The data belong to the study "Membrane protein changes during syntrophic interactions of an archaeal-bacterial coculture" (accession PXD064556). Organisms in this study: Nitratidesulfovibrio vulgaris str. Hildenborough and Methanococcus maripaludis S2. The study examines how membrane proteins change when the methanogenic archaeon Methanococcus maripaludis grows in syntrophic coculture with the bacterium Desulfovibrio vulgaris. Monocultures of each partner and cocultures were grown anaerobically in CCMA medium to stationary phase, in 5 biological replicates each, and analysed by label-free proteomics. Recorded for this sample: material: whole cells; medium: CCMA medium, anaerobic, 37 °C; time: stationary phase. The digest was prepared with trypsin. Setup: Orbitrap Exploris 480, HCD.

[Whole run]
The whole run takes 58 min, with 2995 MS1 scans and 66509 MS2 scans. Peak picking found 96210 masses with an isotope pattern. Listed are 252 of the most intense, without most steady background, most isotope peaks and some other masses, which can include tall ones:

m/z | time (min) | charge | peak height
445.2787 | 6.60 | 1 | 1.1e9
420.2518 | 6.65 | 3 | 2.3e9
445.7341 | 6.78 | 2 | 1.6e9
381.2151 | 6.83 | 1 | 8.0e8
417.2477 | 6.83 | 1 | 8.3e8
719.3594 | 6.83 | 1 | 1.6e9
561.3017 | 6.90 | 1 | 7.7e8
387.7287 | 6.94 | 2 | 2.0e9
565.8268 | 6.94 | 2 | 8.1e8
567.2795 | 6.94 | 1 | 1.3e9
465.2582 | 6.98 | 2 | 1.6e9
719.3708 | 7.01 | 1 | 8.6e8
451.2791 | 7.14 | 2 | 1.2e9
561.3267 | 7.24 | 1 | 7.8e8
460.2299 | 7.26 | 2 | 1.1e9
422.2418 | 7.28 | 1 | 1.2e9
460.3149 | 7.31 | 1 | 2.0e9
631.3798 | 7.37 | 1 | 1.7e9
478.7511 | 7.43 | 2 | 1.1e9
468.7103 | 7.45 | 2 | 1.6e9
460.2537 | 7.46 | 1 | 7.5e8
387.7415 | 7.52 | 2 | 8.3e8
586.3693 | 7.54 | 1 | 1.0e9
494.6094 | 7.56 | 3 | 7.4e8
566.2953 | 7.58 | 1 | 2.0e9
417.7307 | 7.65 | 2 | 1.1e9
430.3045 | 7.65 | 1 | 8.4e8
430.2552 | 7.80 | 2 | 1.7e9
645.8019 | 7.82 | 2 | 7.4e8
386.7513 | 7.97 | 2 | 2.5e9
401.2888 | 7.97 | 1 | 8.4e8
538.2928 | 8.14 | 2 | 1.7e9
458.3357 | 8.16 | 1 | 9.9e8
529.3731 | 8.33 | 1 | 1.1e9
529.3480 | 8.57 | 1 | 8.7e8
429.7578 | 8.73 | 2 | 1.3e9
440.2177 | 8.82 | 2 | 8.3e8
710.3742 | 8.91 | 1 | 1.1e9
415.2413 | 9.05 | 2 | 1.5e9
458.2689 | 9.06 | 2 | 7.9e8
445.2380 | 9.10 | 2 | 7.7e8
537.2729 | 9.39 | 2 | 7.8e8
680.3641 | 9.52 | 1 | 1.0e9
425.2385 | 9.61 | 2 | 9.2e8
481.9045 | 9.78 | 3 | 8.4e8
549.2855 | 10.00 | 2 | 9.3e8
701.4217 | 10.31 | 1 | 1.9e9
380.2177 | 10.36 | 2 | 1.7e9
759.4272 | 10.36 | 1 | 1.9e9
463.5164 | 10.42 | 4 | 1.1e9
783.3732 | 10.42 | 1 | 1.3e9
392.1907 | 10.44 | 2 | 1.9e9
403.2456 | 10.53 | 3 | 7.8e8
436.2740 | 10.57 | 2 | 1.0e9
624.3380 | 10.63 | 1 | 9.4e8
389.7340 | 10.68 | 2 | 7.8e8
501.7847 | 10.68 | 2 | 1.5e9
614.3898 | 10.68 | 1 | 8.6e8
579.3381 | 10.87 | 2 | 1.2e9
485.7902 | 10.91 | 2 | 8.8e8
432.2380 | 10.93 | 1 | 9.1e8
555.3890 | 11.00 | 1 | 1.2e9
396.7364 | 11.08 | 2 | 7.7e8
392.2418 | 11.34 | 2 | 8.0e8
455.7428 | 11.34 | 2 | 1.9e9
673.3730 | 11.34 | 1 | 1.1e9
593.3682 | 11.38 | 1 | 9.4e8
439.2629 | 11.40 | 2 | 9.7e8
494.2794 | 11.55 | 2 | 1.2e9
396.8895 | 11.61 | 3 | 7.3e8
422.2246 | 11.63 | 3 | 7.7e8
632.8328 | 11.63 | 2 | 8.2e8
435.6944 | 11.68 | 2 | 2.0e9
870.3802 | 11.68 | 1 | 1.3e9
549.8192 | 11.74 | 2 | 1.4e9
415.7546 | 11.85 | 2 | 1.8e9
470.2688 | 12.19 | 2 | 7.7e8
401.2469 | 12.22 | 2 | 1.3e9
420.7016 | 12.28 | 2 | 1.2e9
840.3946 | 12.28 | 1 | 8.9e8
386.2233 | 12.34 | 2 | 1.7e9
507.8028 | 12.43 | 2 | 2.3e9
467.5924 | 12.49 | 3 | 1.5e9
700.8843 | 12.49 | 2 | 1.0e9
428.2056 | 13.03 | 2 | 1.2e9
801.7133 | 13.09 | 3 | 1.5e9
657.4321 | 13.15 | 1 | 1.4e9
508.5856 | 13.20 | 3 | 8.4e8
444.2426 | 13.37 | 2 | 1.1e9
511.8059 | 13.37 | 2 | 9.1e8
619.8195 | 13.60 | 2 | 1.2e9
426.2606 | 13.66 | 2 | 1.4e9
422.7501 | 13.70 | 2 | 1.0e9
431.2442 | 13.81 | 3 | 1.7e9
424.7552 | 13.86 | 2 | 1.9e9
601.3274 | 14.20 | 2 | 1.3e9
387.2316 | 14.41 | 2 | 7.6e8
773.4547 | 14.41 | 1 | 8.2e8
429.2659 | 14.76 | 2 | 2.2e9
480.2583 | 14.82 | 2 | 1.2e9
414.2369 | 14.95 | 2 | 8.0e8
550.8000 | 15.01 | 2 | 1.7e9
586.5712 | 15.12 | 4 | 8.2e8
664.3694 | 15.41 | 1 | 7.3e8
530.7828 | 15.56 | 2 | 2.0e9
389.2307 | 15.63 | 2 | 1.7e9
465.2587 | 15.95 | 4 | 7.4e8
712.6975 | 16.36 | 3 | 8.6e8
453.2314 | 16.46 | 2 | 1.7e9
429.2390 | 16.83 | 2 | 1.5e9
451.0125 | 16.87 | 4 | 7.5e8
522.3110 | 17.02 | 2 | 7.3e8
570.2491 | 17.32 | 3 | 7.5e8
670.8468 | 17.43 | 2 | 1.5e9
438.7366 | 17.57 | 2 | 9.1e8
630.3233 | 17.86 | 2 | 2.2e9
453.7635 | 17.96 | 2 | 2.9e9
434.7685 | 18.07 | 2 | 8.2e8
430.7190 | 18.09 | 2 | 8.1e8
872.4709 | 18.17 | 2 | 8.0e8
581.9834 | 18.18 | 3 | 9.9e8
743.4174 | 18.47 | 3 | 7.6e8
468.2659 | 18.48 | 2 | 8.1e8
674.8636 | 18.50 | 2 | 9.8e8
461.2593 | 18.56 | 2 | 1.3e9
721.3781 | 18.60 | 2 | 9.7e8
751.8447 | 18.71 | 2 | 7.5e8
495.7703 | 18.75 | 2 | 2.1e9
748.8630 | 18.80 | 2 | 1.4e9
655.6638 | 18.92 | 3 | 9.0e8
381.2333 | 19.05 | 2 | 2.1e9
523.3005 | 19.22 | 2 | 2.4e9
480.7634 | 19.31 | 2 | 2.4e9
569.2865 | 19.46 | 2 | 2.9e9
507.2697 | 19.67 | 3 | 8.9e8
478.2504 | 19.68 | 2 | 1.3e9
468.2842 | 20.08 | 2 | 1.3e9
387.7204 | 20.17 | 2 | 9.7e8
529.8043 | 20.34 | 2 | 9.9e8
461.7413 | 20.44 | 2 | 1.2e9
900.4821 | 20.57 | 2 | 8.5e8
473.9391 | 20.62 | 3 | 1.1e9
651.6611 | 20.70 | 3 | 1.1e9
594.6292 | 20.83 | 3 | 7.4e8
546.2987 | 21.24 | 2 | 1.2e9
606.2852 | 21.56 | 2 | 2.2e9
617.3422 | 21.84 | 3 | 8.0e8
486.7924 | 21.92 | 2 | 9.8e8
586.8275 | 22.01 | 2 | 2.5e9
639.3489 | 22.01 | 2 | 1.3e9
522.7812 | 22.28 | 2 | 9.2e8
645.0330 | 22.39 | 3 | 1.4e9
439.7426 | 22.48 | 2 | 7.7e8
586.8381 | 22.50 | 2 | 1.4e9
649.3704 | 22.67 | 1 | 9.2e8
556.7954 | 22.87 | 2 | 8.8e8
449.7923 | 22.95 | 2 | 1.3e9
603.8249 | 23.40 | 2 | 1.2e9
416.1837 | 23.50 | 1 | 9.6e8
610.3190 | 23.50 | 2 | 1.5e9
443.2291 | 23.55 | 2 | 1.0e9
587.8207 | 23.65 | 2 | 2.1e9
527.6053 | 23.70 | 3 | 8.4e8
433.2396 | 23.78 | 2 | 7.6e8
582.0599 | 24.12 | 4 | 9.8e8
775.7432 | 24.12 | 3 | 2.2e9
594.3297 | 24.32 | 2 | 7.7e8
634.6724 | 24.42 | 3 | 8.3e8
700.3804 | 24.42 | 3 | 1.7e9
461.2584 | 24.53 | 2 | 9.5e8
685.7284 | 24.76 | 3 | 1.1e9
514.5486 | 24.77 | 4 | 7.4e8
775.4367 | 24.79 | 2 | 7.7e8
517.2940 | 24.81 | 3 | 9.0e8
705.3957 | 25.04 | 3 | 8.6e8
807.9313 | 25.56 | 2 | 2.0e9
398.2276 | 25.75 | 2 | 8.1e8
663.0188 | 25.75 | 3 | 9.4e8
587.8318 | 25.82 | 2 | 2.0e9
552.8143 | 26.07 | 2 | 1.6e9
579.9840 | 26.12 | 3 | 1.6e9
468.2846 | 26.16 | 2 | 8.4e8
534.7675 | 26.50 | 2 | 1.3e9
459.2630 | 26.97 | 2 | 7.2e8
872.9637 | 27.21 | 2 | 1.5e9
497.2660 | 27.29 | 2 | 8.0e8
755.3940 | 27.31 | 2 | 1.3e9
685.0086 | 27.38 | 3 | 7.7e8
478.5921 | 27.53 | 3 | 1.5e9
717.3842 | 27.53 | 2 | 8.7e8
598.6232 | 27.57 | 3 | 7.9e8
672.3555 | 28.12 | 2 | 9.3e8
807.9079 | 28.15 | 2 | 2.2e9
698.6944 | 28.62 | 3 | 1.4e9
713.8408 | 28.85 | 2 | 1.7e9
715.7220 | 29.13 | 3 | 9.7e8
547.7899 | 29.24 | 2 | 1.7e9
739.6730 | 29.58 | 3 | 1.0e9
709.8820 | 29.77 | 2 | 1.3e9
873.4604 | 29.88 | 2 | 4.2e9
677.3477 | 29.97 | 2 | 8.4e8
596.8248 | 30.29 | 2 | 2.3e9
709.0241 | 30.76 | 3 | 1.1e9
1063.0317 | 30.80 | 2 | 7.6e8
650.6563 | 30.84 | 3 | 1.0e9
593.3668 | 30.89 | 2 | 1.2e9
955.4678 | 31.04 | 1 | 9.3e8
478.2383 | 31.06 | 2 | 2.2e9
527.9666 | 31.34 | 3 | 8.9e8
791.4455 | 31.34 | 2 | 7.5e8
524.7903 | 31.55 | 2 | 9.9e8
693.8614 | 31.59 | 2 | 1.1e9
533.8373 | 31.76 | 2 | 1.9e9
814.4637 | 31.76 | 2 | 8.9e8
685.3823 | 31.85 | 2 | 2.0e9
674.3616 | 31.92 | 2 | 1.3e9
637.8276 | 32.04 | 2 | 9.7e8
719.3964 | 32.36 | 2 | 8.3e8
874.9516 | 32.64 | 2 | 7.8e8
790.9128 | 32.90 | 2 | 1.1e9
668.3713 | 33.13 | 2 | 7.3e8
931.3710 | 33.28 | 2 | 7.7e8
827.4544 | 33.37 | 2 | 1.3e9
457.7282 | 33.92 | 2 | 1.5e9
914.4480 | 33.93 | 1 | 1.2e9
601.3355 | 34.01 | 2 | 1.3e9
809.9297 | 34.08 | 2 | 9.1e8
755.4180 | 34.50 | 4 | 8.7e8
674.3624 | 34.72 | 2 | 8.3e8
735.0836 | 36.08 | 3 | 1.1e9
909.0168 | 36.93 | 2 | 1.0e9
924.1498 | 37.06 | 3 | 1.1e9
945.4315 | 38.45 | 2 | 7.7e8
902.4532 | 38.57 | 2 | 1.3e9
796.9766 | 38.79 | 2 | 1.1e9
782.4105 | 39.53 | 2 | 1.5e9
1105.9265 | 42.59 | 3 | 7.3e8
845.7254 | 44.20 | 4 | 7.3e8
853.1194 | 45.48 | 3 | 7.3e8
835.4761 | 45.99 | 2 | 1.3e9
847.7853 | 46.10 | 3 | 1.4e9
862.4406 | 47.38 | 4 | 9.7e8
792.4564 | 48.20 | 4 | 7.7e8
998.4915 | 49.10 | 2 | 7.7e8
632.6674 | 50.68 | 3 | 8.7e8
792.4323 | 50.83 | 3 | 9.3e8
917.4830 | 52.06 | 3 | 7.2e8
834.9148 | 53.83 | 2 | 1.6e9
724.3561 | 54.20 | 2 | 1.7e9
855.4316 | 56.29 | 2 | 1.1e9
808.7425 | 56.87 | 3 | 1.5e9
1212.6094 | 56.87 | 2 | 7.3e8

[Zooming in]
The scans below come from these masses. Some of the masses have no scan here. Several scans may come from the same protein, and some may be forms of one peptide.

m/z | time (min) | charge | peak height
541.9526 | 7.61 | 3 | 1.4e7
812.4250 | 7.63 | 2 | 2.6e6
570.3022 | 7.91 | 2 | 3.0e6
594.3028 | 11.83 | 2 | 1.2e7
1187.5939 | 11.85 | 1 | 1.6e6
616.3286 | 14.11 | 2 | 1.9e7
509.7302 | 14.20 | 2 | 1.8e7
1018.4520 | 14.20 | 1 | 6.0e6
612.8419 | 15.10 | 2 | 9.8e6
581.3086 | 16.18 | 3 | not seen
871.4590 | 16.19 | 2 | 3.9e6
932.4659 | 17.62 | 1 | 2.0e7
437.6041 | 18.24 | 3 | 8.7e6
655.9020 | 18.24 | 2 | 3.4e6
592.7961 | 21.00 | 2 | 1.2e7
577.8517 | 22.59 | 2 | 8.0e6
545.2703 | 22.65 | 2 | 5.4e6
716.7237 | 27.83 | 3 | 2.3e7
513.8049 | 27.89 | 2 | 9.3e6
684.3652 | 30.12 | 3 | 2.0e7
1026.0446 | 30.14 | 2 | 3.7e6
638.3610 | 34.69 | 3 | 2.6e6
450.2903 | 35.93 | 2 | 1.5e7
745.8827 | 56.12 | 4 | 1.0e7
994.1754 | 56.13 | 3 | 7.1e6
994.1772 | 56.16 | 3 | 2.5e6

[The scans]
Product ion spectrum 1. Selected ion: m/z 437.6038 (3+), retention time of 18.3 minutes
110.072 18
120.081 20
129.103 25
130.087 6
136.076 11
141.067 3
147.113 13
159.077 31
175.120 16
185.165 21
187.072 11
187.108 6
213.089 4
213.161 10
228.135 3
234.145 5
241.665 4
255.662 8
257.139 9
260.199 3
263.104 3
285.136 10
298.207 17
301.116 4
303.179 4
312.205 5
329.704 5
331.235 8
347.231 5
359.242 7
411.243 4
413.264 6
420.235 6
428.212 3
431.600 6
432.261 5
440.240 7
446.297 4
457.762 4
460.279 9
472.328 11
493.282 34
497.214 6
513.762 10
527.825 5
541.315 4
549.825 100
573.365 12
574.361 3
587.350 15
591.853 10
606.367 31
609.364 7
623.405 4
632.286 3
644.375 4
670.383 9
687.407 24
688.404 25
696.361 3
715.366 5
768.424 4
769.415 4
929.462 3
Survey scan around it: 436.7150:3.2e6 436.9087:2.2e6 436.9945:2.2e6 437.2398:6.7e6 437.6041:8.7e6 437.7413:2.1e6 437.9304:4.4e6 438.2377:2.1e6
Peak labels:
175.120	y(1)+
359.242	y(3)+
472.328	y(4)+
587.350	y(5)+
688.404	y(6)+
413.264	b(4)+
255.662	b(5)++
623.405	b(6)+
312.205	b(6)++
670.383	y(6)-H2O+
606.367	b(6)-NH3+
431.600	p-H2O+++
Candidate: RKGAPLTDLALR (0.98)
From: YheO domain protein (DVU_2206, Q729Z1, Nitratidesulfovibrio vulgaris)
Probably co-isolated: DANLEALK, 2+, precursor 437.24. Ions: y(1)+ 147.113, b(2)+ 187.072, y(2)+ 260.199, b(3)+ 301.116, y(3)+ 331.235, y(4)+ 460.279, y(5)+ 573.365, y(6)+ 687.407

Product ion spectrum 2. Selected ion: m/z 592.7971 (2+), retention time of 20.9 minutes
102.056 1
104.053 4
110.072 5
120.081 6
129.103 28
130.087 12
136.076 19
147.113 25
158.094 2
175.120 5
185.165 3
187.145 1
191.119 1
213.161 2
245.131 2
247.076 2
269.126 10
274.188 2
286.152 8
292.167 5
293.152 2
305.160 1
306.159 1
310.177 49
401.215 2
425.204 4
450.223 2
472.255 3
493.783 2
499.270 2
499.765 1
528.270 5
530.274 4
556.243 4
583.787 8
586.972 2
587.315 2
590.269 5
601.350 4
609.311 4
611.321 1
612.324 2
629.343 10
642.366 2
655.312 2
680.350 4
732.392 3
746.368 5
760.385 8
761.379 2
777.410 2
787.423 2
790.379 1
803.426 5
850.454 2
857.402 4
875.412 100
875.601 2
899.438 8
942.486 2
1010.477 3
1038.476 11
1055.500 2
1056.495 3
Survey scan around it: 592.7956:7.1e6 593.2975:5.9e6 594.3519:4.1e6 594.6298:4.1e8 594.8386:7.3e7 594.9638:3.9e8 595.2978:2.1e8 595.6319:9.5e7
Peak labels:
147.113	y(1)+
310.177	y(2)+
425.204	y(3)+
556.243	y(4)+
655.312	y(5)+
899.438	y(7)+
450.223	y(7)++
528.270	y(8)++
286.152	b(2)+
530.274	b(4)+
629.343	b(5)+
760.385	b(6)+
875.412	b(7)+
1038.476	b(8)+
129.103	y(1)-H2O+
130.087	y(1)-NH3+
292.167	y(2)-H2O+
293.152	y(2)-NH3+
269.126	b(2)-NH3+
857.402	b(7)-H2O+
102.056	a(1)+
601.350	a(5)+
732.392	a(6)+
1010.477	a(8)+
583.787	p-H2O++
245.131	int. PF
247.076	int. MD
590.269	int. PFVMD
104.053	Imm-M
120.081	Imm-F
136.076	Imm-Y
Candidate: ERPFVMDYK (0.99)
From: YheO domain protein (DVU_2206, Q729Z1, Nitratidesulfovibrio vulgaris)

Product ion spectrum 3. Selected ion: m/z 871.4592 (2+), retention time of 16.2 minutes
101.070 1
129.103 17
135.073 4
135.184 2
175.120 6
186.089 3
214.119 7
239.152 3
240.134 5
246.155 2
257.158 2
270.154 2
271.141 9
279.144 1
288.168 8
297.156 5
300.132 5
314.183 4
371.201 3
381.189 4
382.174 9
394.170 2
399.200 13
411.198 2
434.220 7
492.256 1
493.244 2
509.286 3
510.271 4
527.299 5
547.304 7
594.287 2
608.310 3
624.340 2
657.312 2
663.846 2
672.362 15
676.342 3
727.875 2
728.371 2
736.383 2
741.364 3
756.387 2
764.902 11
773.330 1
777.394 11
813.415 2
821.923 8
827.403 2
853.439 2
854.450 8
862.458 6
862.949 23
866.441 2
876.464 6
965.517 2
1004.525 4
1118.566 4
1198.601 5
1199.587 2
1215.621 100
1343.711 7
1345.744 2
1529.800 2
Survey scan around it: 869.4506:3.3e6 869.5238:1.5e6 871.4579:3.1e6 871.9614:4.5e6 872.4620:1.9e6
Peak labels:
175.120	y(1)+
246.155	y(2)+
434.220	y(4)+
547.304	y(5)+
676.342	y(6)+
777.394	y(7)+
876.464	y(8)+
1004.525	y(9)+
1118.566	y(10)+
1215.621	y(11)+
608.310	y(11)++
1343.711	y(12)+
672.362	y(12)++
736.383	y(13)++
764.902	y(14)++
821.923	y(15)++
214.119	b(2)+
271.141	b(3)+
399.200	b(4)+
527.299	b(5)+
866.441	b(8)+
965.517	b(9)+
1198.601	y(11)-NH3+
663.846	y(12)-NH3++
727.875	y(13)-NH3++
756.387	y(14)-NH3++
813.415	y(15)-NH3++
381.189	b(4)-H2O+
382.174	b(4)-NH3+
509.286	b(5)-H2O+
510.271	b(5)-NH3+
862.458	p-H2O++
862.949	p-NH3++
186.089	int. GQ
300.132	int. NGQ
314.183	int. GQK
101.070	Imm-Q
728.371	y(13)-NH3++ isotope
Candidate: VNGQKPNQVTELGMAR (0.99)
From: High-affinity branched-chain amino acid ABC transporter, ATP binding protein (DVU_0550, Q72EM7, Nitratidesulfovibrio vulgaris)

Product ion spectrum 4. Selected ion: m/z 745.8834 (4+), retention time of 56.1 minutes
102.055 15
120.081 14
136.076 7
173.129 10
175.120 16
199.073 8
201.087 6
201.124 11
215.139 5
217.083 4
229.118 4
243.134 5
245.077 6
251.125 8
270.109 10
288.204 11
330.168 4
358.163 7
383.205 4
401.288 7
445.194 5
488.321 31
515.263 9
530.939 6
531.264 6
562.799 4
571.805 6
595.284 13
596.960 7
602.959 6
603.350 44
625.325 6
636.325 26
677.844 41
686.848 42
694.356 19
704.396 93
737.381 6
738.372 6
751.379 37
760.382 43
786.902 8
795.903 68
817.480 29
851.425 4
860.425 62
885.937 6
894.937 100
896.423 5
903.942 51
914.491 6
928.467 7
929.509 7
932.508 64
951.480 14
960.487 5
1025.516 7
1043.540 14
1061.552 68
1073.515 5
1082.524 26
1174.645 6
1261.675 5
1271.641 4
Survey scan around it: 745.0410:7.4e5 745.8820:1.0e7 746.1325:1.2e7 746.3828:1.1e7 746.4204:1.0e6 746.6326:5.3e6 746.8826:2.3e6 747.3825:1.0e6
Peak labels:
175.120	y(1)+
288.204	y(2)+
401.288	y(3)+
488.321	y(4)+
603.350	y(5)+
704.396	y(6)+
817.480	y(7)+
932.508	y(8)+
1061.552	y(9)+
1174.645	y(10)+
1261.675	y(11)+
383.205	b(3)+
595.284	b(5)+
694.356	b(6)+
928.467	b(8)+
515.263	b(9)++
571.805	b(10)++
1271.641	b(11)+
636.325	b(11)++
686.848	b(12)++
760.382	b(13)++
795.903	b(14)++
530.939	b(14)+++
860.425	b(15)++
903.942	b(16)++
602.959	b(16)+++
960.487	b(17)++
1082.524	b(19)++
914.491	y(8)-H2O+
1043.540	y(9)-H2O+
562.799	b(10)-H2O++
677.844	b(12)-H2O++
751.379	b(13)-H2O++
786.902	b(14)-H2O++
851.425	b(15)-H2O++
894.937	b(16)-H2O++
951.480	b(17)-H2O++
1073.515	b(19)-H2O++
173.129	int. SI-CO
199.073	int. ES-H2O
201.087	int. AE
201.124	int. SI
215.139	int. TL
217.083	int. ES
229.118	int. DL
243.134	int. LE
245.077	int. ED
330.168	int. ESI
358.163	int. IED
445.194	int. SIED
102.055	Imm-E
120.081	Imm-F
Candidate: RPEPDVPHTLETFAESIEDLTDSIIR (0.99)
From: YheO domain protein (DVU_2206, Q729Z1, Nitratidesulfovibrio vulgaris)

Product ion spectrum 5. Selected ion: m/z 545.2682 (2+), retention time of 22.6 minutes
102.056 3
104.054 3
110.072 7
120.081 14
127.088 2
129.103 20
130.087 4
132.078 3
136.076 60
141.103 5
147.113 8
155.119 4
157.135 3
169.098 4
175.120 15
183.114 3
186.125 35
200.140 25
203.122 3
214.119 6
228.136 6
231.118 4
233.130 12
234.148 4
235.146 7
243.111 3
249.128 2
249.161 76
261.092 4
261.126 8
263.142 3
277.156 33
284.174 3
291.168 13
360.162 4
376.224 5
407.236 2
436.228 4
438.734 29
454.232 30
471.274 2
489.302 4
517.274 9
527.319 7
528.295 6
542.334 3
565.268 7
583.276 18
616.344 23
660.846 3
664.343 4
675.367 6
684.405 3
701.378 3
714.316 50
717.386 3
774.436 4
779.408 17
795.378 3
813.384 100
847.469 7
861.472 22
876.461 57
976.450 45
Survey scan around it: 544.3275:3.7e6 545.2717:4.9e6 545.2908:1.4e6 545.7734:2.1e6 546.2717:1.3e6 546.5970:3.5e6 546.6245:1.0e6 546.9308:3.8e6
Peak labels:
147.113	y(1)+
234.148	y(2)+
291.168	y(3)+
454.232	y(4)+
583.276	y(5)+
714.316	y(6)+
813.384	y(7)+
976.450	y(8)+
277.156	b(2)+
376.224	b(3)+
129.103	y(1)-H2O+
130.087	y(1)-NH3+
565.268	y(5)-H2O+
795.378	y(7)-H2O+
249.161	a(2)+
203.122	int. VM-CO
231.118	int. VM
235.146	int. YV-CO
261.092	int. ME
263.142	int. YV
360.162	int. VME
102.056	Imm-E
104.054	Imm-M
136.076	Imm-Y
Candidate: IYVMEYGSK (0.99)
From: High-affinity branched-chain amino acid ABC transporter, ATP binding protein (DVU_0550, Q72EM7, Nitratidesulfovibrio vulgaris)
Probably co-isolated: NVPYVLNDR, 2+, precursor 545.29. Ions: y(1)+ 175.120, b(2)+ 214.119, y(4)+ 517.274, y(5)+ 616.344, y(6)+ 779.408, y(7)+ 876.461

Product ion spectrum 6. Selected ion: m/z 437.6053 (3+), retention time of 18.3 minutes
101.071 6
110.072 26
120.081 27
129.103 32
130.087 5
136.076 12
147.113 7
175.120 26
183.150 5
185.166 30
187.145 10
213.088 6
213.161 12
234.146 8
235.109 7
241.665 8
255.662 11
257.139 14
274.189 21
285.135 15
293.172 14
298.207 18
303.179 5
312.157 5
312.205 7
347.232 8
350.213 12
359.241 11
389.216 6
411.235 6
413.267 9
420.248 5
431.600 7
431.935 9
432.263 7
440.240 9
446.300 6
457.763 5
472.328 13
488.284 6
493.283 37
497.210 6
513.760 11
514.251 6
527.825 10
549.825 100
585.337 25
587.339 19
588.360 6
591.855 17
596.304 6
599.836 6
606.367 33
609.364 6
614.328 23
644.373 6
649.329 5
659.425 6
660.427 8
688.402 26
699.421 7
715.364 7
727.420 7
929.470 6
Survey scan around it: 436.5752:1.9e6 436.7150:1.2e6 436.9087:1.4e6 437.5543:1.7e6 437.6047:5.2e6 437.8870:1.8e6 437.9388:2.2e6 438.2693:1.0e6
Same precursor as scan 1 and at about the same time. The peaks in common include scan 1's b(4)+, b(5)++, b(6)++, y(1)+, y(3)+, y(4)+ and y(6)+.
Peak labels:
175.120	y(1)+
359.241	y(3)+
472.328	y(4)+
688.402	y(6)+
413.267	b(4)+
255.662	b(5)++
312.205	b(6)++
420.248	b(8)++
606.367	b(6)-NH3+
411.235	b(8)-H2O++
431.600	p-H2O+++
431.935	p-NH3+++
Candidate: RKGAPLTDLALR (0.90); else VLIANRGEIAVR (0.05)
More than one sequence is compatible with the scan.
From: YheO domain protein (DVU_2206, Q729Z1, Nitratidesulfovibrio vulgaris)

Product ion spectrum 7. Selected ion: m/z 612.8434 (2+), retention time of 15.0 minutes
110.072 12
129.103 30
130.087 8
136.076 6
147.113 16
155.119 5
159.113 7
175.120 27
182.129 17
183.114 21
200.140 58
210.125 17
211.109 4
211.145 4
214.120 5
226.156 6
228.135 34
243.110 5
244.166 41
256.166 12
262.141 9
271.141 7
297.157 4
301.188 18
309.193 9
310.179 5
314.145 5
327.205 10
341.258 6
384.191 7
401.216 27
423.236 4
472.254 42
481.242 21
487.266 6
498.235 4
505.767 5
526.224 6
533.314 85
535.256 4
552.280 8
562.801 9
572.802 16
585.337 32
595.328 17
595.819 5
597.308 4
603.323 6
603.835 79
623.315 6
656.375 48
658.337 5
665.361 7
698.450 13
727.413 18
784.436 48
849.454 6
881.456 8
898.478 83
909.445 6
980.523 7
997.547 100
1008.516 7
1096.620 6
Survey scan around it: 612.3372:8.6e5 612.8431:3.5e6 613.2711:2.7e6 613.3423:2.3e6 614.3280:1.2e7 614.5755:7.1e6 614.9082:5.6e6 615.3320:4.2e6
Peak labels:
175.120	y(1)+
401.216	y(3)+
472.254	y(4)+
585.337	y(5)+
656.375	y(6)+
727.413	y(7)+
784.436	y(8)+
898.478	y(9)+
997.547	y(10)+
1096.620	y(11)+
228.135	b(2)+
327.205	b(3)+
384.191	y(3)-NH3+
881.456	y(9)-NH3+
980.523	y(10)-NH3+
210.125	b(2)-H2O+
211.109	b(2)-NH3+
309.193	b(3)-H2O+
310.179	b(3)-NH3+
423.236	b(4)-H2O+
481.242	b(5)-NH3+
552.280	b(6)-NH3+
623.315	b(7)-NH3+
200.140	a(2)+
603.835	p-H2O++
214.120	int. VN
243.110	int. NGA
256.166	int. AAI
271.141	int. VNG
314.145	int. NGAA
Candidate: QVVNGAAIAPER (0.99)
From: YheO domain protein (DVU_2206, Q729Z1, Nitratidesulfovibrio vulgaris)

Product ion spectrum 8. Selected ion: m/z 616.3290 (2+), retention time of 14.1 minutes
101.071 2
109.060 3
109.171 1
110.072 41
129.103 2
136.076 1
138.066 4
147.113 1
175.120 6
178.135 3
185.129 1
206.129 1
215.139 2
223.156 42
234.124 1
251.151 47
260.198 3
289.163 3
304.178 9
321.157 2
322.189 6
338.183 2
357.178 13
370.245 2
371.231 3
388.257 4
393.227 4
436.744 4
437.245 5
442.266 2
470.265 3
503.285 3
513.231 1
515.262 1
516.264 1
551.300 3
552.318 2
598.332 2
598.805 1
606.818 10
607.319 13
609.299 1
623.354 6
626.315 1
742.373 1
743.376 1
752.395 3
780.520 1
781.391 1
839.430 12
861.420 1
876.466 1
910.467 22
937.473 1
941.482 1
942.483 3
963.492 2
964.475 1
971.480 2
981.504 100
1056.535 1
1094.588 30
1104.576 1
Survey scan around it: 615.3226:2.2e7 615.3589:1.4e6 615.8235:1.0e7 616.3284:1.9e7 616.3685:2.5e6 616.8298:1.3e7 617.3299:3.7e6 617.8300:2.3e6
Peak labels:
175.120	y(1)+
338.183	y(2)+
552.318	y(4)+
623.354	y(5)+
752.395	y(6)+
839.430	y(7)+
910.467	y(8)+
981.504	y(9)+
1094.588	y(10)+
251.151	b(2)+
322.189	b(3)+
393.227	b(4)+
609.299	b(6)+
781.391	b(8)+
321.157	y(2)-NH3+
963.492	y(9)-H2O+
964.475	y(9)-NH3+
304.178	b(3)-H2O+
876.466	b(9)-H2O+
223.156	a(2)+
607.319	p-H2O++
185.129	int. LA
215.139	int. TI
110.072	Imm-H
136.076	Imm-Y
Candidate: HLAASEATIYR (0.99)
From: YheO domain protein (DVU_2206, Q729Z1, Nitratidesulfovibrio vulgaris)

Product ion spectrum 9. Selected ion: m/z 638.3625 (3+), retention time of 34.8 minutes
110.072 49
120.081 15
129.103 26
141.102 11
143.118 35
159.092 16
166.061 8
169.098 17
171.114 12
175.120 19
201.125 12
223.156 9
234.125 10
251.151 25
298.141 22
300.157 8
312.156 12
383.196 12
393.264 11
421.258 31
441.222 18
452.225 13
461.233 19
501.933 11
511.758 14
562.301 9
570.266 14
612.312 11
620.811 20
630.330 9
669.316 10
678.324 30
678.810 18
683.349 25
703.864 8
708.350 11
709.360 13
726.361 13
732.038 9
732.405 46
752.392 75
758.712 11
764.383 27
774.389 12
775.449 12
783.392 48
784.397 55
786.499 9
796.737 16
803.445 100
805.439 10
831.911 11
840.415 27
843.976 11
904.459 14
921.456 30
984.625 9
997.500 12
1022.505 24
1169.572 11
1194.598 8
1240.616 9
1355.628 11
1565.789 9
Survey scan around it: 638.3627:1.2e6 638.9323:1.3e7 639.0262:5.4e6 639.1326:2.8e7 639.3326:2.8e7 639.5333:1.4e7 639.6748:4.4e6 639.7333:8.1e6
Peak labels: no ion series assigned
Candidate: not identified
Some peaks fit a peptide that may have been co-isolated: AVLHPVDAPPAEWKNPLDAFTHTLEHER, 5+, precursor 638.93. Ions: b(2)+ 171.114, y(1)+ 175.120, b(4)+ 421.258, y(3)+ 441.222, y(4)+ 570.266, y(5)+ 683.349, b(7)+ 732.405, y(6)+ 784.397, b(8)+ 803.445, y(7)+ 921.456, y(8)+ 1022.505, y(9)+ 1169.572, y(11)+ 1355.628

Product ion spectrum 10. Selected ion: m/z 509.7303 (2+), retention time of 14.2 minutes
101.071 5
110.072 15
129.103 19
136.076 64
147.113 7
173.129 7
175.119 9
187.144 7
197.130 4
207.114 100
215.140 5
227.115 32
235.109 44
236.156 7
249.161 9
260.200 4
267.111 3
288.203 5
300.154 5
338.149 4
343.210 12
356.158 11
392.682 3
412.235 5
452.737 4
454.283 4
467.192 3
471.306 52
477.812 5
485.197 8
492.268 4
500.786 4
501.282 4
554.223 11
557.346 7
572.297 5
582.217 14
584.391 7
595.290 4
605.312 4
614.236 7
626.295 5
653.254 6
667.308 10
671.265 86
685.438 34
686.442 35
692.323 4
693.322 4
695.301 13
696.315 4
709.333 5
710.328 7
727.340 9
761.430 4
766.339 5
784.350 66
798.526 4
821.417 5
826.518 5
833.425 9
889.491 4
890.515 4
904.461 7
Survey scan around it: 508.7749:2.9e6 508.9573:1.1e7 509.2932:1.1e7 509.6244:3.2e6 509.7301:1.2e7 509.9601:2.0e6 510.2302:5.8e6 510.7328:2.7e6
Peak labels:
227.115	y(2)+
356.158	y(3)+
485.197	y(4)+
671.265	y(6)+
784.350	y(7)+
392.682	y(7)++
235.109	b(2)+
338.149	y(3)-H2O+
467.192	y(4)-H2O+
653.254	y(6)-H2O+
766.339	y(7)-H2O+
207.114	a(2)+
267.111	int. EH
300.154	int. LGE
110.072	Imm-H
136.076	Imm-Y
Candidate: AYLGEEEHA (0.99)
From: High-affinity branched-chain amino acid ABC transporter, ATP binding protein (DVU_0550, Q72EM7, Nitratidesulfovibrio vulgaris)
Probably co-isolated: NPQTGQTITIPARK, 3+, precursor 508.96. Ions: y(1)+ 147.113, y(4)+ 471.306, y(5)+ 584.391, b(6)+ 626.295, y(6)+ 685.438, b(7)+ 727.340, y(7)+ 798.526

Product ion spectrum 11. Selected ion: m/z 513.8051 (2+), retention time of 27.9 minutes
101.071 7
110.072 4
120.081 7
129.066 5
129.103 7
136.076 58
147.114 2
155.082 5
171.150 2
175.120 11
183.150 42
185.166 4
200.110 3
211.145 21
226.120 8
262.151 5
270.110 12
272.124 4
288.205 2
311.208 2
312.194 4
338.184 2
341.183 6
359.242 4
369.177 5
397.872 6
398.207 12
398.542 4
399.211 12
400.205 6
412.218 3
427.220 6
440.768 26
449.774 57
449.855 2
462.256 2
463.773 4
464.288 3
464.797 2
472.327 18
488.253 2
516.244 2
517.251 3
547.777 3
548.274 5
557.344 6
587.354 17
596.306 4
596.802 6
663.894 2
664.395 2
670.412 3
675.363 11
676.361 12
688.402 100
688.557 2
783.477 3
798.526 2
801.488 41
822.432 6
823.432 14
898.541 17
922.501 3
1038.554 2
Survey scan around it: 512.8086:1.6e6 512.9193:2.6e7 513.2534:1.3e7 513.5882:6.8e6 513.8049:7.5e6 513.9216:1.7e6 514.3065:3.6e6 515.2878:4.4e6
Compared with scan 1, the neutral mass is about 284.19 Da lighter. Shared peaks include scan 1's y(1)+, y(3)+, y(4)+, y(5)+ and y(6)+. Shifted by that mass: that scan's b(4)+ to 129.066 (b(2)+ here).
Peak labels:
175.120	y(1)+
288.205	y(2)+
359.242	y(3)+
472.327	y(4)+
587.354	y(5)+
688.402	y(6)+
801.488	y(7)+
898.541	y(8)+
449.774	y(8)++
129.066	b(2)+
226.120	b(3)+
783.477	y(7)-H2O+
440.768	y(8)-H2O++
101.071	a(2)+
183.150	int. PL-CO
211.145	int. PL
312.194	int. PLT
427.220	int. PLTD
Candidate: GAPLTDLALR (0.99)
From: YheO domain protein (DVU_2206, Q729Z1, Nitratidesulfovibrio vulgaris)

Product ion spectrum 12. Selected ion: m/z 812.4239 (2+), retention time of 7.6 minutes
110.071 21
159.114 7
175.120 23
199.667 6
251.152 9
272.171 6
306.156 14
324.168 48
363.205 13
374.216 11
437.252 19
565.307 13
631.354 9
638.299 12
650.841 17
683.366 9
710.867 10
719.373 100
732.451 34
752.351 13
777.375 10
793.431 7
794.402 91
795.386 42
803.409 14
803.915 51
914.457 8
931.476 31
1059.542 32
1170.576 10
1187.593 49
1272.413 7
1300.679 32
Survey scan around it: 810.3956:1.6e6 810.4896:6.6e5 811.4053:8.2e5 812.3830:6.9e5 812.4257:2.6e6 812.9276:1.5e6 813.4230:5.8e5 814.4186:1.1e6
Peak labels:
175.120	y(1)+
374.216	y(3)+
631.354	y(5)+
931.476	y(7)+
1059.542	y(8)+
1187.593	y(9)+
1300.679	y(10)+
650.841	y(10)++
719.373	y(11)++
324.168	b(3)+
437.252	b(4)+
565.307	b(5)+
914.457	y(7)-NH3+
1170.576	y(9)-NH3+
306.156	b(3)-H2O+
159.114	a(2)+
803.915	p-NH3++
251.152	int. HL
110.071	Imm-H
Candidate: SVHLQQHYKEQAR (0.99)
From: High-affinity branched-chain amino acid ABC transporter, ATP binding protein (DVU_0550, Q72EM7, Nitratidesulfovibrio vulgaris)

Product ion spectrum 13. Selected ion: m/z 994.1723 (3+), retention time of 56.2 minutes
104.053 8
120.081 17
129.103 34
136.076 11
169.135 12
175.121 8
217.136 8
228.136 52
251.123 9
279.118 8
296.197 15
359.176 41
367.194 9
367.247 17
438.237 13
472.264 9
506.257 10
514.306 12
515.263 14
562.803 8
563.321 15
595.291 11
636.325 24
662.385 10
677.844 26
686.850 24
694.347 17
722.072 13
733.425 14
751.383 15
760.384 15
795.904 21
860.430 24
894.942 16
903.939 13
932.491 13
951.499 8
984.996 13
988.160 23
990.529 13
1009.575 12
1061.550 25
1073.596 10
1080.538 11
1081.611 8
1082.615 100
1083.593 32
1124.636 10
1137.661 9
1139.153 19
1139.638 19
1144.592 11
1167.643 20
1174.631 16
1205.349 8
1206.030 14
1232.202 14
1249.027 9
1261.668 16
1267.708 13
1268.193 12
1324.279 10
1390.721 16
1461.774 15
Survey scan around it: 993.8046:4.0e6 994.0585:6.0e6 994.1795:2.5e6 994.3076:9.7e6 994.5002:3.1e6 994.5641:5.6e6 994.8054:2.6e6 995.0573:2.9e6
Same neutral mass as scan 4, in a different charge state and at about the same time. Recurring here: scan 4's b(13)++, b(14)++, b(15)++, b(16)++, y(1)+, y(9)+, y(10)+ and y(11)+.
Peak labels:
175.121	y(1)+
1061.550	y(9)+
1174.631	y(10)+
1261.668	y(11)+
1390.721	y(12)+
595.291	b(5)+
694.347	b(6)+
515.263	b(9)++
636.325	b(11)++
686.850	b(12)++
760.384	b(13)++
795.904	b(14)++
860.430	b(15)++
903.939	b(16)++
506.257	b(9)-H2O++
562.803	b(10)-H2O++
677.844	b(12)-H2O++
751.383	b(13)-H2O++
894.942	b(16)-H2O++
988.160	p-H2O+++
120.081	Imm-F
Candidate: RPEPDVPHTLETFAESIEDLTDSIIR (0.90)
From: YheO domain protein (DVU_2206, Q729Z1, Nitratidesulfovibrio vulgaris)

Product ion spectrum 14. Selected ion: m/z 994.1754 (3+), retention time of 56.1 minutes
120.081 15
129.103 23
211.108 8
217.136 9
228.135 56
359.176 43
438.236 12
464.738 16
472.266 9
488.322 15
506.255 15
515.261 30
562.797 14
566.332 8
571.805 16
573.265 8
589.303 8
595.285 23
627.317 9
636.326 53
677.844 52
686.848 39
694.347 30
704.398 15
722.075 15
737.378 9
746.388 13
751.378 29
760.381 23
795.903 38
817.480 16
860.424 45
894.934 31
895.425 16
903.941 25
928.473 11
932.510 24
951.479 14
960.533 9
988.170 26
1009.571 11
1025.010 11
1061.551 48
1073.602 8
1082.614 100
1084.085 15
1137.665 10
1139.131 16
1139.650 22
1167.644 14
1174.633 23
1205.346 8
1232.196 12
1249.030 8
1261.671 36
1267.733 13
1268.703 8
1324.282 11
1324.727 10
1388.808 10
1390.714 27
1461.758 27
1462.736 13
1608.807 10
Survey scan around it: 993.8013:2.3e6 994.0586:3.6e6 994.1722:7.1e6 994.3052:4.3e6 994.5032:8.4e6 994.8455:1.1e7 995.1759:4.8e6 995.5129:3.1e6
Same neutral mass as scan 4, at another charge and at about the same time. Shared peaks include scan 4's b(16)++, y(4)+, y(6)+, y(7)+, y(8)+, y(9)+, y(10)+ and y(11)+.
Peak labels:
488.322	y(4)+
704.398	y(6)+
817.480	y(7)+
932.510	y(8)+
1061.551	y(9)+
1174.633	y(10)+
1261.671	y(11)+
1390.714	y(12)+
1461.758	y(13)+
1608.807	y(14)+
595.285	b(5)+
694.347	b(6)+
928.473	b(8)+
464.738	b(8)++
515.261	b(9)++
571.805	b(10)++
636.326	b(11)++
686.848	b(12)++
760.381	b(13)++
795.903	b(14)++
860.424	b(15)++
903.941	b(16)++
1025.010	b(18)++
506.255	b(9)-H2O++
562.797	b(10)-H2O++
627.317	b(11)-H2O++
677.844	b(12)-H2O++
751.378	b(13)-H2O++
894.934	b(16)-H2O++
895.425	b(16)-NH3++
951.479	b(17)-H2O++
988.170	p-H2O+++
120.081	Imm-F
Candidate: RPEPDVPHTLETFAESIEDLTDSIIR (0.99)
From: YheO domain protein (DVU_2206, Q729Z1, Nitratidesulfovibrio vulgaris)

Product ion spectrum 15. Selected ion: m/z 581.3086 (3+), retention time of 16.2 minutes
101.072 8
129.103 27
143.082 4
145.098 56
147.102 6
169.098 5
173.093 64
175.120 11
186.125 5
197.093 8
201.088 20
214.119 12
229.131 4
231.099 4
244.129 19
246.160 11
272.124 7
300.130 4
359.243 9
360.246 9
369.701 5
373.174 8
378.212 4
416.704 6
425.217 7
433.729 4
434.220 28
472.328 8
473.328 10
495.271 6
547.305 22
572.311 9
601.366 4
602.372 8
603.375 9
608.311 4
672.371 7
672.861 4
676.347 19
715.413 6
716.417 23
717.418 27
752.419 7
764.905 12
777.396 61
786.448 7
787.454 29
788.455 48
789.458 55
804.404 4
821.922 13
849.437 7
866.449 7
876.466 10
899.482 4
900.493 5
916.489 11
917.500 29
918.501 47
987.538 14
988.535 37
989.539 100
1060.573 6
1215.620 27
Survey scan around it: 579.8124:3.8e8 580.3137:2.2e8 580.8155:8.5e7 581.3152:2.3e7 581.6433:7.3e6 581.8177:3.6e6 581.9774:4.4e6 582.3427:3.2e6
Same neutral mass as scan 3, in a different charge state and at about the same time. Recurring here: scan 3's y(5)+, y(6)+, y(7)+, y(8)+, y(11)+, y(11)++, y(14)++ and y(15)++.
Peak labels:
175.120	y(1)+
246.160	y(2)+
434.220	y(4)+
547.305	y(5)+
676.347	y(6)+
777.396	y(7)+
876.466	y(8)+
1215.620	y(11)+
608.311	y(11)++
764.905	y(14)++
821.922	y(15)++
214.119	b(2)+
369.701	b(7)++
866.449	b(8)+
433.729	b(8)++
229.131	y(2)-NH3+
197.093	b(2)-NH3+
425.217	b(8)-NH3++
186.125	a(2)+
300.130	int. NGQ
101.072	Imm-Q
Candidate: VNGQKPNQVTELGMAR (0.99)
From: High-affinity branched-chain amino acid ABC transporter, ATP binding protein (DVU_0550, Q72EM7, Nitratidesulfovibrio vulgaris)
Probably co-isolated: TAAEANEIIAR, 2+, precursor 579.81. Ions: b(2)+ 173.093, b(3)+ 244.129, y(3)+ 359.243, b(4)+ 373.174, y(4)+ 472.328, y(5)+ 601.366, y(6)+ 715.413, y(7)+ 786.448

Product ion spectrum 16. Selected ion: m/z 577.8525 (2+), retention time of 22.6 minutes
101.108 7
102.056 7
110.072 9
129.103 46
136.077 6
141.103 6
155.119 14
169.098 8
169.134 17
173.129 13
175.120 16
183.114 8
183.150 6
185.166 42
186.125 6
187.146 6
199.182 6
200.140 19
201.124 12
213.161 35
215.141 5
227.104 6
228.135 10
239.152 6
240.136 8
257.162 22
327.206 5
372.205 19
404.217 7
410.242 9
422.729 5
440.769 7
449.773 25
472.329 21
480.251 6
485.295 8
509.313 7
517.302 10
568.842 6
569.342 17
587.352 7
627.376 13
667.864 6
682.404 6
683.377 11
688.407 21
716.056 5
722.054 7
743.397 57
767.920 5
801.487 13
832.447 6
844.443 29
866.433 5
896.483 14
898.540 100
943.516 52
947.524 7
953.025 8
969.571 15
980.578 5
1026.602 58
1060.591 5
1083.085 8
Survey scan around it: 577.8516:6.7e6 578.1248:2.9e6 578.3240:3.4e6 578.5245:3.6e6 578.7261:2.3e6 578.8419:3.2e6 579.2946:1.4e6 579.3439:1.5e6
Against scan 11, the neutral mass is about 128.09 Da heavier. Shared peaks include that scan's y(1)+, y(4)+, y(5)+, y(6)+, y(7)+, y(8)+ and y(8)++. Shifted by that mass: that scan's b(2)+ to 257.162 (b(3)+ here).
Peak labels:
175.120	y(1)+
472.329	y(4)+
587.352	y(5)+
688.407	y(6)+
801.487	y(7)+
898.540	y(8)+
449.773	y(8)++
969.571	y(9)+
485.295	y(9)++
1026.602	y(10)+
186.125	b(2)+
257.162	b(3)+
683.377	b(7)+
980.578	b(10)+
440.769	y(8)-H2O++
169.098	b(2)-NH3+
239.152	b(3)-H2O+
240.136	b(3)-NH3+
101.108	a(1)+
568.842	p-H2O++
569.342	p-NH3++
187.146	int. LT-CO
215.141	int. LT
Candidate: KGAPLTDLALR (0.99)
From: YheO domain protein (DVU_2206, Q729Z1, Nitratidesulfovibrio vulgaris)
Probably co-isolated: LVVTPEIGEAK, 2+, precursor 578.34. Ions: b(2)+ 213.161, y(4)+ 404.217, y(5)+ 517.302, y(7)+ 743.397, y(8)+ 844.443, y(9)+ 943.516

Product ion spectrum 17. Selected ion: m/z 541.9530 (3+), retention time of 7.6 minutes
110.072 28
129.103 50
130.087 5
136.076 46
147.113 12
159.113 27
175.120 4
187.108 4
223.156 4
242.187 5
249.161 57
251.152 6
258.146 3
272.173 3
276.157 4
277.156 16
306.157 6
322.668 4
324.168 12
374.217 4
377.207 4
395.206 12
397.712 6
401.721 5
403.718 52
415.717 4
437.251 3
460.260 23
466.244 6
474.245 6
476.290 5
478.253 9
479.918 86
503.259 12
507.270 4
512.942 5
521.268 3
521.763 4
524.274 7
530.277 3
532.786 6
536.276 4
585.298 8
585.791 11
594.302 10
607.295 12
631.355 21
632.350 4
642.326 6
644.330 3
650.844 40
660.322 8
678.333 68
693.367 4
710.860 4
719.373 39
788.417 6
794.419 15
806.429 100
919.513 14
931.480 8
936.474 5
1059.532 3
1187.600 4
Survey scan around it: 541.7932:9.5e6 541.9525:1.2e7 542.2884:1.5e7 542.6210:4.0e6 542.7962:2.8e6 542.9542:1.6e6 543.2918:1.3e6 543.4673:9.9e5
Same neutral mass as scan 12, at another charge and at about the same time. Shared peaks include that scan's y(1)+, y(3)+, y(5)+, y(7)+, y(8)+, y(9)+, y(10)++ and y(11)++.
Peak labels:
175.120	y(1)+
374.217	y(3)+
503.259	y(4)+
631.355	y(5)+
794.419	y(6)+
397.712	y(6)++
931.480	y(7)+
466.244	y(7)++
1059.532	y(8)+
530.277	y(8)++
1187.600	y(9)+
594.302	y(9)++
650.844	y(10)++
719.373	y(11)++
479.918	y(11)+++
512.942	y(12)+++
187.108	b(2)+
324.168	b(3)+
437.251	b(4)+
693.367	b(6)+
415.717	b(7)++
521.268	y(8)-H2O++
521.763	y(8)-NH3++
585.298	y(9)-H2O++
585.791	y(9)-NH3++
642.326	y(10)-NH3++
710.860	y(11)-NH3++
306.157	b(3)-H2O+
159.113	a(2)+
536.276	p-NH3+++
507.270	int. HLQQ
110.072	Imm-H
136.076	Imm-Y
Candidate: SVHLQQHYKEQAR (0.99)
From: High-affinity branched-chain amino acid ABC transporter, ATP binding protein (DVU_0550, Q72EM7, Nitratidesulfovibrio vulgaris)
Probably co-isolated: YLKAETTEK, 2+, precursor 541.79. Ions: y(1)+ 147.113, y(2)+ 276.157, b(2)+ 277.156, y(3)+ 377.207, b(4)+ 476.290, y(4)+ 478.253, y(5)+ 607.295, y(6)+ 678.333, y(7)+ 806.429, y(8)+ 919.513, b(8)+ 936.474

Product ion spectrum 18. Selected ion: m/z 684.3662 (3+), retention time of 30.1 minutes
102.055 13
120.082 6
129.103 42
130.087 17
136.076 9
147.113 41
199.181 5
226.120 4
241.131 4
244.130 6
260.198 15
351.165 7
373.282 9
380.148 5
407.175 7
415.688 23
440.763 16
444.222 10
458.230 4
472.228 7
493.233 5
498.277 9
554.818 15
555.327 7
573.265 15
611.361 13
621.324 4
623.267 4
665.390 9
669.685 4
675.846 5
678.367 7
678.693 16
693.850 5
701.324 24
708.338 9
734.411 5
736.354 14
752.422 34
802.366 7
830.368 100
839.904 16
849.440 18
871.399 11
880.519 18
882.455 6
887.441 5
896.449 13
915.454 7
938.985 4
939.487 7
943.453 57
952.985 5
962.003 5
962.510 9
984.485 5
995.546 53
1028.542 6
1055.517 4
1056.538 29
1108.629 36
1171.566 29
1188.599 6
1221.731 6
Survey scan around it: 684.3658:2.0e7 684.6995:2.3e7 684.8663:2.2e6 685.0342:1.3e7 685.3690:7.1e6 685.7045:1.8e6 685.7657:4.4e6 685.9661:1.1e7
Peak labels:
147.113	y(1)+
260.198	y(2)+
373.282	y(3)+
665.390	y(5)+
752.422	y(6)+
880.519	y(7)+
440.763	y(7)++
995.546	y(8)+
498.277	y(8)++
1108.629	y(9)+
554.818	y(9)++
611.361	y(10)++
444.222	b(4)+
573.265	b(5)+
701.324	b(6)+
351.165	b(6)++
830.368	b(7)+
415.688	b(7)++
943.453	b(8)+
472.228	b(8)++
1056.538	b(9)+
1171.566	b(10)+
693.850	b(12)++
839.904	b(14)++
896.449	b(15)++
952.985	b(16)++
129.103	y(1)-H2O+
130.087	y(1)-NH3+
734.411	y(6)-H2O+
241.131	b(2)-NH3+
407.175	b(7)-NH3++
887.441	b(15)-H2O++
915.454	a(8)+
1028.542	a(9)+
678.693	p-NH3+++
244.130	int. DK
380.148	int. SYE
493.233	int. SYEL
102.055	Imm-E
136.076	Imm-Y
Candidate: TRGEEQEIIDKSYELLK (0.99)
From: High-affinity branched-chain amino acid ABC transporter, ATP binding protein (DVU_0550, Q72EM7, Nitratidesulfovibrio vulgaris)

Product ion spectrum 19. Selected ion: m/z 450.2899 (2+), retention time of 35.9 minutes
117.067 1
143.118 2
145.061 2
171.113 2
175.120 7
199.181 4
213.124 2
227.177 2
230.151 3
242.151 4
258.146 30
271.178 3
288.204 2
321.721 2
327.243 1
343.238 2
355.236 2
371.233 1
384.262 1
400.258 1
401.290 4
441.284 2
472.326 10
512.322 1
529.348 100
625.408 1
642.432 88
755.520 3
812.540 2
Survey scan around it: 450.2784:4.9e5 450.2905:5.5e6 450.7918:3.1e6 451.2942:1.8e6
Peak labels:
175.120	y(1)+
288.204	y(2)+
401.290	y(3)+
472.326	y(4)+
529.348	y(5)+
642.432	y(6)+
321.721	y(6)++
755.520	y(7)+
812.540	y(8)+
145.061	b(2)+
258.146	b(3)+
371.233	b(4)+
271.178	y(2)-NH3+
384.262	y(3)-NH3+
512.322	y(5)-NH3+
625.408	y(6)-NH3+
117.067	a(2)+
230.151	a(3)+
343.238	a(4)+
441.284	p-H2O++
143.118	int. GI-CO
171.113	int. GI
199.181	int. IL-CO
227.177	int. IL
242.151	int. LGA
355.236	int. ILGA
Candidate: SGILGALLR (0.99)
From: High-affinity branched-chain amino acid ABC transporter, ATP binding protein (DVU_0550, Q72EM7, Nitratidesulfovibrio vulgaris)

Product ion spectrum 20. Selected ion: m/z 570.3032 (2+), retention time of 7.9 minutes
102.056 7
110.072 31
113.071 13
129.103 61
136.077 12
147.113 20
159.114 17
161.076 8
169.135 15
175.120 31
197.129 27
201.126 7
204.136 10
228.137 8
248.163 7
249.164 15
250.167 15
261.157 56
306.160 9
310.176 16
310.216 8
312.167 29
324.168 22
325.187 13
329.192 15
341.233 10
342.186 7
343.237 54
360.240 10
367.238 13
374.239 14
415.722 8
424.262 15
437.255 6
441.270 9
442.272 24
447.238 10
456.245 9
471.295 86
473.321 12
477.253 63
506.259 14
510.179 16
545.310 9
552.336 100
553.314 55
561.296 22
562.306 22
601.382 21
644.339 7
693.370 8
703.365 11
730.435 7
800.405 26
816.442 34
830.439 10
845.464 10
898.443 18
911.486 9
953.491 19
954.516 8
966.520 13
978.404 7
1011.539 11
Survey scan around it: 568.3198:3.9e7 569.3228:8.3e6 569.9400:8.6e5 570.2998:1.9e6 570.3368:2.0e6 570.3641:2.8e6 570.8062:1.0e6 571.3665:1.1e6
Relative to scan 12, the neutral mass is about 484.24 Da lighter. Recurring here: that scan's b(3)+ and b(4)+. Shifted by that mass, divided by the ion's charge: scan 12's y(5)+ to 147.113 (y(1)+ here), y(7)+ to 447.238 (y(3)+ here), y(9)+ to 703.365 (y(5)+ here), y(10)+ to 816.442 (y(6)+ here), y(11)++ to 477.253 (y(7)++ here).
Peak labels:
147.113	y(1)+
310.176	y(2)+
447.238	y(3)+
703.365	y(5)+
816.442	y(6)+
953.491	y(7)+
477.253	y(7)++
324.168	b(3)+
437.255	b(4)+
693.370	b(6)+
830.439	b(7)+
415.722	b(7)++
129.103	y(1)-H2O+
306.160	b(3)-H2O+
159.114	a(2)+
561.296	p-H2O++
110.072	Imm-H
136.077	Imm-Y
Candidate: SVHLQQHYK (0.99)
From: High-affinity branched-chain amino acid ABC transporter, ATP binding protein (DVU_0550, Q72EM7, Nitratidesulfovibrio vulgaris)

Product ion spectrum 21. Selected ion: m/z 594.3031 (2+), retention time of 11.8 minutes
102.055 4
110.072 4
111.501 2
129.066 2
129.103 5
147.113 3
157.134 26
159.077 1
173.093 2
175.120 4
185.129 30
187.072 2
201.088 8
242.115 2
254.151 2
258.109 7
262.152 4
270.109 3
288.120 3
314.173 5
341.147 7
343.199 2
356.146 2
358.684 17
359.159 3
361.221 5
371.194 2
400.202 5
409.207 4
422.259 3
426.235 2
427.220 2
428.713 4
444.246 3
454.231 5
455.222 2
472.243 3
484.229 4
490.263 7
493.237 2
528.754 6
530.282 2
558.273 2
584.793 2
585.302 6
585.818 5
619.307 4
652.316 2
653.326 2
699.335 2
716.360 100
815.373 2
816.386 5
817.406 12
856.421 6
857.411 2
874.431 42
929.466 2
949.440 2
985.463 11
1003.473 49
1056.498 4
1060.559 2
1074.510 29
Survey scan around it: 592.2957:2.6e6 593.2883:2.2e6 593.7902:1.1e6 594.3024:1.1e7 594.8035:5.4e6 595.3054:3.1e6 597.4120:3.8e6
Peak labels:
175.120	y(1)+
262.152	y(2)+
361.221	y(3)+
490.263	y(4)+
619.307	y(5)+
716.360	y(6)+
358.684	y(6)++
817.406	y(7)+
409.207	y(7)++
874.431	y(8)+
1003.473	y(9)+
1074.510	y(10)+
185.129	b(2)+
314.173	b(3)+
371.194	b(4)+
472.243	b(5)+
699.335	y(6)-NH3+
400.202	y(7)-H2O++
856.421	y(8)-H2O+
857.411	y(8)-NH3+
428.713	y(8)-H2O++
985.463	y(9)-H2O+
493.237	y(9)-H2O++
1056.498	y(10)-H2O+
528.754	y(10)-H2O++
454.231	b(5)-H2O+
157.134	a(2)+
343.199	a(4)+
444.246	a(5)+
585.302	p-H2O++
159.077	int. GT
173.093	int. AE-CO
187.072	int. EG
201.088	int. AE
258.109	int. AEG
270.109	int. EGT-H2O
288.120	int. EGT
356.146	int. PEE
359.159	int. AEGT
102.055	Imm-E
Candidate: IAEGTPEEVSR (0.99)
From: High-affinity branched-chain amino acid ABC transporter, ATP binding protein (DVU_0550, Q72EM7, Nitratidesulfovibrio vulgaris)

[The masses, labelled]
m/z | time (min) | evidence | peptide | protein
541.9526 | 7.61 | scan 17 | SVHLQQHYKEQAR | High-affinity branched-chain amino acid ABC transporter, ATP binding protein (Q72EM7)
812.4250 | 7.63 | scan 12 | SVHLQQHYKEQAR | High-affinity branched-chain amino acid ABC transporter, ATP binding protein (Q72EM7)
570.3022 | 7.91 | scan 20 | SVHLQQHYK | High-affinity branched-chain amino acid ABC transporter, ATP binding protein (Q72EM7)
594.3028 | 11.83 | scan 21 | IAEGTPEEVSR | High-affinity branched-chain amino acid ABC transporter, ATP binding protein (Q72EM7)
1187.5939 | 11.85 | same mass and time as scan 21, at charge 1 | IAEGTPEEVSR | High-affinity branched-chain amino acid ABC transporter, ATP binding protein (Q72EM7)
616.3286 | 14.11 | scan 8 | HLAASEATIYR | YheO domain protein (Q729Z1)
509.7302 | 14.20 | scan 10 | AYLGEEEHA | High-affinity branched-chain amino acid ABC transporter, ATP binding protein (Q72EM7)
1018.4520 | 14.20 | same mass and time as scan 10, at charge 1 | AYLGEEEHA | High-affinity branched-chain amino acid ABC transporter, ATP binding protein (Q72EM7)
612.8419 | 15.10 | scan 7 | QVVNGAAIAPER | YheO domain protein (Q729Z1)
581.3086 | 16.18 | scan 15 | VNGQKPNQVTELGMAR | High-affinity branched-chain amino acid ABC transporter, ATP binding protein (Q72EM7)
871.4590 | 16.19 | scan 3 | VNGQKPNQVTELGMAR | High-affinity branched-chain amino acid ABC transporter, ATP binding protein (Q72EM7)
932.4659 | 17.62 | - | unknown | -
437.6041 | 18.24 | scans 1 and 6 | RKGAPLTDLALR | YheO domain protein (Q729Z1)
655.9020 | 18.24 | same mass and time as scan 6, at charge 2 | RKGAPLTDLALR | YheO domain protein (Q729Z1)
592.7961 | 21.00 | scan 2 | ERPFVMDYK | YheO domain protein (Q729Z1)
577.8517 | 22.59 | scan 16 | KGAPLTDLALR | YheO domain protein (Q729Z1)
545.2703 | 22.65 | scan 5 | IYVMEYGSK | High-affinity branched-chain amino acid ABC transporter, ATP binding protein (Q72EM7)
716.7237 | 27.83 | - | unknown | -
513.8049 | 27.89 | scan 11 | GAPLTDLALR | YheO domain protein (Q729Z1)
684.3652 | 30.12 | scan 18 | TRGEEQEIIDKSYELLK | High-affinity branched-chain amino acid ABC transporter, ATP binding protein (Q72EM7)
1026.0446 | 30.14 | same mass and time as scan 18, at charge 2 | TRGEEQEIIDKSYELLK | High-affinity branched-chain amino acid ABC transporter, ATP binding protein (Q72EM7)
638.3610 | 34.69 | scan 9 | unknown | -
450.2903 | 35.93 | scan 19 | SGILGALLR | High-affinity branched-chain amino acid ABC transporter, ATP binding protein (Q72EM7)
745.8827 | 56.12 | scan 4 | RPEPDVPHTLETFAESIEDLTDSIIR | YheO domain protein (Q729Z1)
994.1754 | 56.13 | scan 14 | RPEPDVPHTLETFAESIEDLTDSIIR | YheO domain protein (Q729Z1)
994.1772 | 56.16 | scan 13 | RPEPDVPHTLETFAESIEDLTDSIIR | YheO domain protein (Q729Z1)

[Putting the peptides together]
- Scans 1, 2, 4, 6, 7, 8, 11, 13, 14 and 16: 7 peptides of YheO domain protein (DVU_2206, Q729Z1, Nitratidesulfovibrio vulgaris). These scans cover residues 54-65, 74-82, 138-175 and 206-216 of its 223 residues.
- Scans 3, 5, 10, 12, 15, 17, 18, 19, 20 and 21: 8 peptides of High-affinity branched-chain amino acid ABC transporter, ATP binding protein (DVU_0550, Q72EM7, Nitratidesulfovibrio vulgaris). These scans cover residues 73-88, 115-123, 127-156, 228-247 and 254-262 of its 262 residues.